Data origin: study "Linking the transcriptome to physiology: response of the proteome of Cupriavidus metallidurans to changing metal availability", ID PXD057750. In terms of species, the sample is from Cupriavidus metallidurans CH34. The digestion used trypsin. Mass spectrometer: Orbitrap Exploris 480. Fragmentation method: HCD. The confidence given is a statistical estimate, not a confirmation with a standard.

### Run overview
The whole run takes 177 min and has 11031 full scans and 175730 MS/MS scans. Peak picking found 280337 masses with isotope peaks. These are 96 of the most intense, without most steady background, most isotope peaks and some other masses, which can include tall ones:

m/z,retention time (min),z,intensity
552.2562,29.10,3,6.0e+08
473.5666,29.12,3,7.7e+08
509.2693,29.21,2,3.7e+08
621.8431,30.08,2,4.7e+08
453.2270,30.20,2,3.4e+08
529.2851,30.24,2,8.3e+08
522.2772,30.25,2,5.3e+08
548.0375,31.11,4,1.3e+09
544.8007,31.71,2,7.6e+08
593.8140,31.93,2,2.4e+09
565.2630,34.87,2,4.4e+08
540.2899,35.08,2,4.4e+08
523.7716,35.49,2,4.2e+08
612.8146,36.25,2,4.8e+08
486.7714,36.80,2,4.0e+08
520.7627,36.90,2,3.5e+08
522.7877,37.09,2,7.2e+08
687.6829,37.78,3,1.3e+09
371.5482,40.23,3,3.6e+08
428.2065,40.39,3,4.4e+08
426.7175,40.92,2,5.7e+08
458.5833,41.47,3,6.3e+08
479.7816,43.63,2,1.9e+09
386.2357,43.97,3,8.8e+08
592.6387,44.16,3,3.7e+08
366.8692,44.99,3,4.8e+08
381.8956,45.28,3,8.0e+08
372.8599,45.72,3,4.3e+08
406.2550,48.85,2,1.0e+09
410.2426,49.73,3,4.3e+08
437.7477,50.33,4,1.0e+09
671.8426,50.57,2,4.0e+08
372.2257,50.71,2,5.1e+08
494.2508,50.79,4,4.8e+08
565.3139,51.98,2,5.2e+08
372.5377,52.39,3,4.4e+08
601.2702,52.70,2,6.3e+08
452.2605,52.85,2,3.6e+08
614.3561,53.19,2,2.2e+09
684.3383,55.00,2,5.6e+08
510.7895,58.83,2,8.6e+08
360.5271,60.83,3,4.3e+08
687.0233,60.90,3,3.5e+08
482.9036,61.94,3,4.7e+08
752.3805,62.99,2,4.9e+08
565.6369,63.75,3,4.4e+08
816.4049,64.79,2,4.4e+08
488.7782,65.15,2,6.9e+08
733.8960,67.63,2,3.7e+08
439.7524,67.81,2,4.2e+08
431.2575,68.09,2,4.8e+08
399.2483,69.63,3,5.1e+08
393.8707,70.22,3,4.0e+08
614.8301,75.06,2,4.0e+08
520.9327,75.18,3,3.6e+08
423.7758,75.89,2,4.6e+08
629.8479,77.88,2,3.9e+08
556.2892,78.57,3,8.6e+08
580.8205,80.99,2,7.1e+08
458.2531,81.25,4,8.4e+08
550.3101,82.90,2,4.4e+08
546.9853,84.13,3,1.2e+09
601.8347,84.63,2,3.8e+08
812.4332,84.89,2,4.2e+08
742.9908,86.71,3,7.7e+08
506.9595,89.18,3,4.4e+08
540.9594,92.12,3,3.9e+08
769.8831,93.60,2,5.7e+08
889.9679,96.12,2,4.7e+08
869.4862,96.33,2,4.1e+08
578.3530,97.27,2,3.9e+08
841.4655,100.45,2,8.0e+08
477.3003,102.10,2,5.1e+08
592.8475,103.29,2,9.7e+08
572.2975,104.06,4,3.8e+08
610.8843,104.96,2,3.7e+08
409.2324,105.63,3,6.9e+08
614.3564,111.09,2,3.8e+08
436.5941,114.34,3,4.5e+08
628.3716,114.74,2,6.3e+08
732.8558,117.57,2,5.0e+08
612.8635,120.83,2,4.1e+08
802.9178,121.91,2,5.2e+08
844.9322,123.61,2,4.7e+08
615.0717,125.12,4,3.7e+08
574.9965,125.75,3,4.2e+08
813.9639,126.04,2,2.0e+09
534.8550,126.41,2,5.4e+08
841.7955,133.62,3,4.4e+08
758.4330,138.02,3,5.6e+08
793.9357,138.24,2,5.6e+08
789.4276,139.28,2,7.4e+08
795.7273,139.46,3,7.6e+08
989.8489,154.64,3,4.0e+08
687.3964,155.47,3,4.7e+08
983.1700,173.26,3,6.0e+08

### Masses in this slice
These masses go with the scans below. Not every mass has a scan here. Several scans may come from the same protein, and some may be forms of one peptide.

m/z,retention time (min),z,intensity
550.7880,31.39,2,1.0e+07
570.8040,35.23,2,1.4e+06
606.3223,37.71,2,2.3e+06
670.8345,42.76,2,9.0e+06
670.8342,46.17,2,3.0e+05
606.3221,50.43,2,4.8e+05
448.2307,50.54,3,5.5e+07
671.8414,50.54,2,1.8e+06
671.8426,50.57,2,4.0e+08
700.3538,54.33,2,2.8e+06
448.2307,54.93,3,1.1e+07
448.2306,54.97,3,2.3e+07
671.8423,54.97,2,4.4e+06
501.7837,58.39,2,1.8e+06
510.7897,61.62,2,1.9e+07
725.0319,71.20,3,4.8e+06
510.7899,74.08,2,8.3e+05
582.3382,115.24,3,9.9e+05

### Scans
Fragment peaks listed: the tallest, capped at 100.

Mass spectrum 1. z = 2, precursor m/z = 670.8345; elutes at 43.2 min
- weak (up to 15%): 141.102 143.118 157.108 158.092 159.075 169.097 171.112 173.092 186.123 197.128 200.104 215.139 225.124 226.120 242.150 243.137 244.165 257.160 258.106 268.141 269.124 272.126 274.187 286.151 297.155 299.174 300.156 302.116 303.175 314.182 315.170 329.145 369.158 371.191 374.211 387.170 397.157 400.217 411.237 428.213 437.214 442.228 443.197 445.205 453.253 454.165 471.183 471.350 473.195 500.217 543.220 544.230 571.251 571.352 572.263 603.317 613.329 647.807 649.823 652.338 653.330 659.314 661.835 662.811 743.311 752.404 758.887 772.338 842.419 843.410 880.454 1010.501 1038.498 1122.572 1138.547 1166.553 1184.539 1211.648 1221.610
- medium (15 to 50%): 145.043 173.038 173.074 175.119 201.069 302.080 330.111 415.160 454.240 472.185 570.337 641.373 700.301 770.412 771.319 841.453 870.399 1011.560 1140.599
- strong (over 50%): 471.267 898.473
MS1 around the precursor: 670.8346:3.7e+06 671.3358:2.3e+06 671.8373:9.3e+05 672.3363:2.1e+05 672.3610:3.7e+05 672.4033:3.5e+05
Candidate: unknown

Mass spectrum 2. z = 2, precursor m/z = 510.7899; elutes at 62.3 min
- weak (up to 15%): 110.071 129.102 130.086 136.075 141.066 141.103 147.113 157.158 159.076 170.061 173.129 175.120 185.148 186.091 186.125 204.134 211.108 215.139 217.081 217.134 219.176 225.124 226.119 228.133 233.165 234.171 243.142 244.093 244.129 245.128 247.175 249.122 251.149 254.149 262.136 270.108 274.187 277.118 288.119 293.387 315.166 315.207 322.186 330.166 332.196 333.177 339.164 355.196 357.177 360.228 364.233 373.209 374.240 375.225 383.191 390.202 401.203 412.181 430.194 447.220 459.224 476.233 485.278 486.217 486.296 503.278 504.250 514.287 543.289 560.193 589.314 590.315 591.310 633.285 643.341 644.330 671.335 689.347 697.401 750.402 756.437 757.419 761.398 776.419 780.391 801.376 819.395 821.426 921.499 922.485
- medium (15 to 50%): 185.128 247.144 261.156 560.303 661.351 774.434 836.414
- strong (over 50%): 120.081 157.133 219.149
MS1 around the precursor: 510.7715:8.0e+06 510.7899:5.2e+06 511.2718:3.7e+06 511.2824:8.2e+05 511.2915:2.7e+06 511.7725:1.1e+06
Candidate: VFLASEINK
Confidence: 99%
Alternative assignments: none close
From: Extra-cytoplasmic Solute Receptor (bug, Q1LS60)
Matched peaks:
imm F: 120.081
y1-H2O: 129.102
y1-NH3: 130.086
int(AS-H2O): 141.066
y1: 147.113
int(AS): 159.076
int(SE): 217.081
a2: 219.149
int(IN): 228.133
y4-H2O(2+): 243.142
y2-NH3: 244.129
b2: 247.144
y2: 261.156
int(ASE-H2O): 270.108
int(ASE): 288.119
int(SEI): 330.166
int(EIN-H2O): 339.164
int(EIN): 357.177
b3: 360.228
y3: 374.240
int(LASE): 401.203
y4-H2O: 485.278
y4: 503.278
y5: 590.315
y6-H2O: 643.341
y6-NH3: 644.330
y6: 661.351
y7: 774.434
y8: 921.499
Likely also present: AIFELNEGK (2+, m/z 510.77): b2 185.128, y2 204.134, b3 332.196, y3 333.177, y4 447.220, y5 560.303, y6 689.347, y7 836.414

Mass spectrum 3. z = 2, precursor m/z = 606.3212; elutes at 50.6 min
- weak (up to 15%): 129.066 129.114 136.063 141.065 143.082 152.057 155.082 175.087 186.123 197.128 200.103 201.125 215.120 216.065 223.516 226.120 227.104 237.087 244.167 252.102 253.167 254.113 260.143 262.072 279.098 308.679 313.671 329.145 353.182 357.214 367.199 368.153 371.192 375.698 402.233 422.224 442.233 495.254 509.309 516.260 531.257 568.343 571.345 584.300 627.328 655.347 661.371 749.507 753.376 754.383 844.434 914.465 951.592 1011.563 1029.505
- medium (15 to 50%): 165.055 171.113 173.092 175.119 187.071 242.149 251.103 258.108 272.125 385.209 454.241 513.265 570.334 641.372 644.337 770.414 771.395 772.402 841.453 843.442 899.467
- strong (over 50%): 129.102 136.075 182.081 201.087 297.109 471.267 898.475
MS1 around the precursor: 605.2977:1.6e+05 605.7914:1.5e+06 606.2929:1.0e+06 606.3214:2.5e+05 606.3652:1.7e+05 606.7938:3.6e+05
Candidate: AELGAEAVPAQR
Confidence: 99%
Alternative assignments: none close
From: Extra-cytoplasmic Solute Receptor (bug, Q1LS60)
Matched peaks:
imm R: 129.114
a2: 173.092
y1: 175.119
b2: 201.087
int(LGA): 242.149
int(AEA-H2O): 254.113
int(GAE): 258.108
int(AEA): 272.125
int(GAEA): 329.145
b4-H2O: 353.182
b4: 371.192
b5: 442.233
y4-NH3: 454.241
y4: 471.267
y5: 570.334
y6: 641.372
y7: 770.414
y8: 841.453
y9: 898.475
y10: 1011.563

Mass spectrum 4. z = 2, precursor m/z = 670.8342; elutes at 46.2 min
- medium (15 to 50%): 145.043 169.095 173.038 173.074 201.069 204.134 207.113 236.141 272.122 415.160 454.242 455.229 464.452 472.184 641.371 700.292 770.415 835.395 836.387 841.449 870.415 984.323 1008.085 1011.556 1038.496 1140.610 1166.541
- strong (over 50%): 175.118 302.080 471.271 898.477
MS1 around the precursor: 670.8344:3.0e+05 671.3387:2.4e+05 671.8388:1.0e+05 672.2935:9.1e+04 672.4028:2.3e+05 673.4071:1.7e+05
Candidate: M(ox)AE(-h2o)LGAEAVPAQR
Confidence: 30%
Alternative assignments: none close
From: Extra-cytoplasmic Solute Receptor (bug, Q1LS60), if the peptide is right
Matched peaks:
int(PA): 169.095
y1: 175.118
b2-H2O: 201.069
int(AEA): 272.122
y4-NH3: 454.242
y4: 471.271
y6: 641.371
b7: 700.292
y7: 770.415
y8: 841.449
b9: 870.415
y9: 898.477
y10: 1011.556
b11: 1038.496
b12: 1166.541

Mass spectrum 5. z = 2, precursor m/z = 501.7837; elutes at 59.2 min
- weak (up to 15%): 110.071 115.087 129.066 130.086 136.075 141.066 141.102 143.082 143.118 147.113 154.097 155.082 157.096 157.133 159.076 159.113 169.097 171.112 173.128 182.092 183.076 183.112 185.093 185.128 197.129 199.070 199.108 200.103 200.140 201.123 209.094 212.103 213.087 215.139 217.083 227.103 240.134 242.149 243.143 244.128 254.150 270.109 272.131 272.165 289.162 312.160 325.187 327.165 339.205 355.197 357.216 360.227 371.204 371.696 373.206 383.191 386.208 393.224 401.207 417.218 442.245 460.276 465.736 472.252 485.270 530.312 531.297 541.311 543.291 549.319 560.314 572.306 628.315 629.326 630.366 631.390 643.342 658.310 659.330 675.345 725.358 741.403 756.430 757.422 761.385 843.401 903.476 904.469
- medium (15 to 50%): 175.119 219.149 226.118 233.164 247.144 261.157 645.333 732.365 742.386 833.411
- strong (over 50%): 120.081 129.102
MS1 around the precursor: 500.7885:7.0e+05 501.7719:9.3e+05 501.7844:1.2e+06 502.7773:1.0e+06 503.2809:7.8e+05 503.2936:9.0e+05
Compared with scan 2, the neutral mass is about 18.01 Da lighter. Recurring here: scan 2's b2, b3, y1 and y2. Moved by the same mass: scan 2's y5 to 572.306, y6 to 643.342, y7 to 756.430, y8 to 903.476.
Candidate: VFLAS(-h2o)EINK
Confidence: 60%
Alternative assignments: VFLASE(-h2o)INK (confidence 30%)
Too few site-determining ions to place the modification firmly.
From: Extra-cytoplasmic Solute Receptor (bug, Q1LS60)
Matched peaks (best match):
imm F: 120.081
y1-H2O: 129.102
y1-NH3: 130.086
y1: 147.113
a2: 219.149
y4-H2O(2+): 243.143
y2-NH3: 244.128
b2: 247.144
int(LAS(-h2o)): 254.150
y2: 261.157
int(AS(-h2o)E): 270.109
y3-NH3: 357.216
b3: 360.227
int(LAS(-h2o)E): 383.191
y4-H2O: 485.270
y5: 572.306
b6: 629.326
y6: 643.342
y7: 756.430
y8: 903.476

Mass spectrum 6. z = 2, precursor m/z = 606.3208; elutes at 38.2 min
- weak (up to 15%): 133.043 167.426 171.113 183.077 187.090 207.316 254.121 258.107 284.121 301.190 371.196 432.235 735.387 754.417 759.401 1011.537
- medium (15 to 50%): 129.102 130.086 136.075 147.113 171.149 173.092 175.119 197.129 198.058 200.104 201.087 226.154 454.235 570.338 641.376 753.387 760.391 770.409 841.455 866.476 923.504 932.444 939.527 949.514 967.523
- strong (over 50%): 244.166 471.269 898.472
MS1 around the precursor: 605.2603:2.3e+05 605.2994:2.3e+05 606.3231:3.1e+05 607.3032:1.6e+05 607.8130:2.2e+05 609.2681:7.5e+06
The same precursor as scan 3, but 12 min earlier. Recurring here: that scan's b2, b4, y1, y4, y5, y6, y8 and y9.
Candidate: AELGAEAVPAQR
Confidence: 99%
Alternative assignments: none close
From: Extra-cytoplasmic Solute Receptor (bug, Q1LS60)
Matched peaks:
a2: 173.092
y1: 175.119
b2-H2O: 183.077
b2: 201.087
int(GAE): 258.107
b4: 371.196
y4: 471.269
y5: 570.338
y6: 641.376
y7-NH3: 753.387
y8: 841.455
y9: 898.472

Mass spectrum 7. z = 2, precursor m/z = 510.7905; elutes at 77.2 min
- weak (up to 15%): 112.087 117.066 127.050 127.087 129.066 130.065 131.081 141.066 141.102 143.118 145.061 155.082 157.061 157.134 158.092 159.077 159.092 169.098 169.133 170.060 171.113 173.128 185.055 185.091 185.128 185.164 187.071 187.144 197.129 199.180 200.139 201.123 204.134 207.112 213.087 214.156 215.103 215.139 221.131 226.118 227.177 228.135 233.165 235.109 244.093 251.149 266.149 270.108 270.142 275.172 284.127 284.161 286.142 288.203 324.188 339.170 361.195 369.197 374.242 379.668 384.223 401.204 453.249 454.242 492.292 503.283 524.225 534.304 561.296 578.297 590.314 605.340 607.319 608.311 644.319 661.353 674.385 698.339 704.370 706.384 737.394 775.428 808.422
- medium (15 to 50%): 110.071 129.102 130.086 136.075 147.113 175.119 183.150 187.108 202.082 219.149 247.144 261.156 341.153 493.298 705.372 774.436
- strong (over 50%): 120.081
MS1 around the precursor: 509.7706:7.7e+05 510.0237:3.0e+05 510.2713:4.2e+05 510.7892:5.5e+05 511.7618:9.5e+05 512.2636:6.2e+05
Same precursor as scan 2, but 15 min later. Recurring here: scan 2's b2, y1, y2, y3, y4, y5, y6 and y7.
Candidate: VFLASEINK
Confidence: 99%
Alternative assignments: none close
From: Extra-cytoplasmic Solute Receptor (bug, Q1LS60)
Matched peaks:
imm F: 120.081
y1-H2O: 129.102
y1-NH3: 130.086
y1: 147.113
a2: 219.149
b2: 247.144
y2: 261.156
y3: 374.242
int(LASE): 401.204
y4: 503.283
y5: 590.314
y6-NH3: 644.319
y6: 661.353
y7: 774.436

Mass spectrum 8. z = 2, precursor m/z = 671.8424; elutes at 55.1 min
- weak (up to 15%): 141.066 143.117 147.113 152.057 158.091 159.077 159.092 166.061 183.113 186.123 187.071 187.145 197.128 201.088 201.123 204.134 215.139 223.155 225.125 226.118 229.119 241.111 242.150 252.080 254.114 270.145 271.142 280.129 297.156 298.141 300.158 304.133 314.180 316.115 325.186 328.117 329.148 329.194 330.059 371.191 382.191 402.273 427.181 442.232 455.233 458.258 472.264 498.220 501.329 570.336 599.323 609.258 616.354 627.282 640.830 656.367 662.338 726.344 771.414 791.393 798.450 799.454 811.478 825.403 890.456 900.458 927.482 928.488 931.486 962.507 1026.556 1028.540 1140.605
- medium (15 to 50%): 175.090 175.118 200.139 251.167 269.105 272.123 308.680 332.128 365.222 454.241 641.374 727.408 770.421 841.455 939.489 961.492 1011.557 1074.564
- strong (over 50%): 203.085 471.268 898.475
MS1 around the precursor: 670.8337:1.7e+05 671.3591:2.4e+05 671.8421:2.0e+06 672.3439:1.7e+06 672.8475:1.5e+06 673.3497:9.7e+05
Compared with scan 3, the neutral mass is about 131.04 Da heavier. Recurring here: scan 3's y1, y4, y5, y6, y7, y8, y9 and y10. Moved by the same mass: that scan's b2 to 332.128 (b3 here).
Candidate: MAELGAEAVPAQR
Confidence: 99%
Alternative assignments: none close
From: Extra-cytoplasmic Solute Receptor (bug, Q1LS60)
Matched peaks:
y1-NH3: 158.091
a2: 175.090
y1: 175.118
b2: 203.085
int(LGA): 242.150
int(AEA-H2O): 254.114
int(AEA): 272.123
int(PAQ): 297.156
int(ELG): 300.158
a3: 304.133
int(GAEA): 329.148
b3: 332.128
int(AELG): 371.191
y4-NH3: 454.241
y4: 471.268
y5: 570.336
y6: 641.374
y7: 770.421
y8: 841.455
y9: 898.475
y10: 1011.557
y11: 1140.605

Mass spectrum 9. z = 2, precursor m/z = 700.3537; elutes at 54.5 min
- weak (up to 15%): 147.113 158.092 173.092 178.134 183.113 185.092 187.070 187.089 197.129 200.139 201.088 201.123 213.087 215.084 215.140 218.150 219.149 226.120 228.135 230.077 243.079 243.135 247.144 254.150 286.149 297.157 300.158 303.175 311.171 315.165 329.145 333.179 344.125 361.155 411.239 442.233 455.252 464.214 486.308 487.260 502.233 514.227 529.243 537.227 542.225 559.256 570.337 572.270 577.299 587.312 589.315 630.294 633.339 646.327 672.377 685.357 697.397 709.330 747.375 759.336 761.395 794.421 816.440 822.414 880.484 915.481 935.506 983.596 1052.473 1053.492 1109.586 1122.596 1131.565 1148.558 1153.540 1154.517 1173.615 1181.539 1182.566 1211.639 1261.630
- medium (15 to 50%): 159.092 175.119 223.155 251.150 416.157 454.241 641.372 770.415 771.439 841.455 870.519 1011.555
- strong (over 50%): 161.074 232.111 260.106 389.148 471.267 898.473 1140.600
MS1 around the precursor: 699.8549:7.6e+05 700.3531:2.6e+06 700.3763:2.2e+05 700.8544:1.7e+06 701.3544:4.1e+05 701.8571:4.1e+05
Against scan 8, this peptide measures about 57.02 Da heavier. Recurring here: that scan's y4, y5, y6, y7, y8, y9, y10 and y11. Moved by the same mass: scan 8's b2 to 260.106, b3 to 389.148.
Candidate: (cam)-MAELGAEAVPAQR
Confidence: 65%
Alternative assignments: M(cam)AELGAEAVPAQR (confidence 25%)
Too few site-determining ions to place the modification firmly.
From: Extra-cytoplasmic Solute Receptor (bug, Q1LS60)
Matched peaks (best match):
y1-NH3: 158.092
a1: 161.074
int(AE-CO): 173.092
y1: 175.119
int(VP): 197.129
int(AE): 201.088
int(EL-CO): 215.140
a2: 232.111
int(EL): 243.135
b2: 260.106
y2-NH3: 286.149
int(PAQ): 297.157
y2: 303.175
int(GAEA): 329.145
a3: 361.155
b3: 389.148
y4-NH3: 454.241
y4: 471.267
b4: 502.233
b5: 559.256
y5: 570.337
b6: 630.294
y6: 641.372
b7: 759.336
y7: 770.415
y8: 841.455
y9: 898.473
y10: 1011.555
y11-H2O: 1122.596
y11: 1140.600
y12: 1211.639

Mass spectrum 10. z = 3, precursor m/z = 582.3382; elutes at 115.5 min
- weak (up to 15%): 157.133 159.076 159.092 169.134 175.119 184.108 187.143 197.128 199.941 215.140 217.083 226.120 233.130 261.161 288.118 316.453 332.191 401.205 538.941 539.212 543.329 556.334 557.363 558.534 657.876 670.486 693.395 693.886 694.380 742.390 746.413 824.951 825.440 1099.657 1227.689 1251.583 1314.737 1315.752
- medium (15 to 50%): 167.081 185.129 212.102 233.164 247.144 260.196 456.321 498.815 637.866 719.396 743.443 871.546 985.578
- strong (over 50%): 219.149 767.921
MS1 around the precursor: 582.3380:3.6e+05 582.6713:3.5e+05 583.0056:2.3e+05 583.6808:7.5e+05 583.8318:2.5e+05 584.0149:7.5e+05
Against scan 7, the neutral mass is about 724.43 Da heavier. The peaks in common include that scan's b2. Shifted by that mass: that scan's y1 to 871.546 (y7 here), y2 to 985.578 (y8 here), y4 to 1227.689 (y10 here), y5 to 1314.737 (y11 here).
Candidate: VFLASEINKWTPVIK
Confidence: 99%
Alternative assignments: none close
From: Extra-cytoplasmic Solute Receptor (bug, Q1LS60)
Matched peaks:
imm W: 159.092
a2: 219.149
b2: 247.144
y2: 260.196
int(ASE): 288.118
int(LASE): 401.205
y4: 456.321
y5: 557.363
y11(2+): 657.876
y12(2+): 693.395
b12(2+): 693.886
y6: 743.443
y7: 871.546
y8: 985.578
y10: 1227.689
y11: 1314.737

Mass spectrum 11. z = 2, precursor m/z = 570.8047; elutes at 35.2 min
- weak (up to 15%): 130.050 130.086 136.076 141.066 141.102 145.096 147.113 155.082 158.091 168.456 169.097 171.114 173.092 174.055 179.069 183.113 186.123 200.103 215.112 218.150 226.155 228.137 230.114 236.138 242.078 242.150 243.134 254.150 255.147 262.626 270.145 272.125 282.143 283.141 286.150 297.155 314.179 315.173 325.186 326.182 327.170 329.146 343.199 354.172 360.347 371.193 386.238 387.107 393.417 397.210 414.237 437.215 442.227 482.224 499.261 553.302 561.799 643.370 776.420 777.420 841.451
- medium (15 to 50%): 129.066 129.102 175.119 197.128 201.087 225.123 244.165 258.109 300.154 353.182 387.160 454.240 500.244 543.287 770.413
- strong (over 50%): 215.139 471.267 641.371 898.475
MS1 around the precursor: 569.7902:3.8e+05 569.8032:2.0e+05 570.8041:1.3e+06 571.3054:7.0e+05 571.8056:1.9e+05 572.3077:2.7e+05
Relative to scan 6, this peptide measures about 71.03 Da lighter. Shared peaks include that scan's y1, y4, y6, y8 and y9.
Candidate: ELGAEAVPAQR
Confidence: 99%
Alternative assignments: none close
From: Extra-cytoplasmic Solute Receptor (bug, Q1LS60)
Matched peaks:
int(GA): 129.066
int(PA-CO): 141.102
y1-NH3: 158.091
int(PA): 169.097
int(LG): 171.114
int(AE-CO): 173.092
y1: 175.119
int(VP): 197.128
int(AQ): 200.103
int(AE): 201.087
a2: 215.139
b2-H2O: 225.123
int(LGA): 242.150
b2: 243.134
int(GAE): 258.109
int(AEA): 272.125
b3-H2O: 282.143
y2-NH3: 286.150
int(PAQ): 297.155
b3: 300.154
int(GAEA): 329.146
a4: 343.199
b4-H2O: 353.182
b4: 371.193
int(EAVP): 397.210
y4-NH3: 454.240
y4: 471.267
b5-H2O: 482.224
y5-NH3: 553.302
parent-H2O(2+): 561.799
y6: 641.371
y7: 770.413
y8: 841.451
y9: 898.475

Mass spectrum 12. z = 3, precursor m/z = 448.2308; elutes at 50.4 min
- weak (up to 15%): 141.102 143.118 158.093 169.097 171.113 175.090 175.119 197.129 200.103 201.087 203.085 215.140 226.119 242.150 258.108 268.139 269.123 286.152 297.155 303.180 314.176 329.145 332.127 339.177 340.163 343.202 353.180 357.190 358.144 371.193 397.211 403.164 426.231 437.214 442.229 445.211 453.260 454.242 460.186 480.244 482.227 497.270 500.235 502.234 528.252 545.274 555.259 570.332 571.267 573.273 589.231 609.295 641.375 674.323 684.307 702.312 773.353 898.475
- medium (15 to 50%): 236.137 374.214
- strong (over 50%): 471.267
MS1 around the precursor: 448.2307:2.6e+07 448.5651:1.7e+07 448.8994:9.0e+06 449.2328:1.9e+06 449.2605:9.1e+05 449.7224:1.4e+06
Same neutral mass as scan 8, at another charge, but 5 min earlier. Shared peaks include scan 8's b2, b3, y1, y4, y5, y6 and y9.
Candidate: MAELGAEAVPAQR
Confidence: 99%
Alternative assignments: none close
From: Extra-cytoplasmic Solute Receptor (bug, Q1LS60)
Matched peaks:
int(PA-CO): 141.102
int(LG-CO): 143.118
y1-NH3: 158.093
int(PA): 169.097
int(LG): 171.113
a2: 175.090
y1: 175.119
int(VP): 197.129
int(AQ): 200.103
int(AE): 201.087
b2: 203.085
y4(2+): 236.137
int(LGA): 242.150
int(GAE): 258.108
y2-NH3: 286.152
int(PAQ): 297.155
y2: 303.180
int(GAEA): 329.145
b3: 332.127
y3-NH3: 357.190
int(AELG): 371.193
y3: 374.214
int(EAVP): 397.211
parent-H2O(3+): 442.229
b4: 445.211
y4-H2O: 453.260
y4-NH3: 454.242
y4: 471.267
b5: 502.234
a6: 545.274
b6-H2O: 555.259
y5: 570.332
b6: 573.273
y6: 641.375
b7-H2O: 684.307
b7: 702.312
b8: 773.353
y9: 898.475

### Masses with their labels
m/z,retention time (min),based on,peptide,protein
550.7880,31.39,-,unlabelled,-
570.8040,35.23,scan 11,ELGAEAVPAQR,bug
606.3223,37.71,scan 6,AELGAEAVPAQR,bug
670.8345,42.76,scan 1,unlabelled,-
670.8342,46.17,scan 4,M(ox)AE(-h2o)LGAEAVPAQR (only a guess),"bug, if the peptide is right"
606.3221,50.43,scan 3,AELGAEAVPAQR,bug
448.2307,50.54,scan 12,MAELGAEAVPAQR,bug
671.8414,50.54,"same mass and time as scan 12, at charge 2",MAELGAEAVPAQR,bug
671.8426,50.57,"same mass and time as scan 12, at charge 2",MAELGAEAVPAQR,bug
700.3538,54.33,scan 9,(cam)-MAELGAEAVPAQR (site uncertain),bug
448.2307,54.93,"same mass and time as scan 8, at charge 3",MAELGAEAVPAQR,bug
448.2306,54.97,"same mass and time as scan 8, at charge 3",MAELGAEAVPAQR,bug
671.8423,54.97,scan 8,MAELGAEAVPAQR,bug
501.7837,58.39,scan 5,VFLAS(-h2o)EINK (site uncertain),bug
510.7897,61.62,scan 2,VFLASEINK,bug
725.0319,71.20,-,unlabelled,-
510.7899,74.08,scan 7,VFLASEINK,bug
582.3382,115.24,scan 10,VFLASEINKWTPVIK,bug

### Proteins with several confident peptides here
- Scans 2, 3, 5, 6, 7, 8, 9, 10, 11 and 12: 5 peptides of Extra-cytoplasmic Solute Receptor (bug, Q1LS60). These scans cover residues 287-299 and 307-321 of its 328 residues. Scan 4 may belong here too.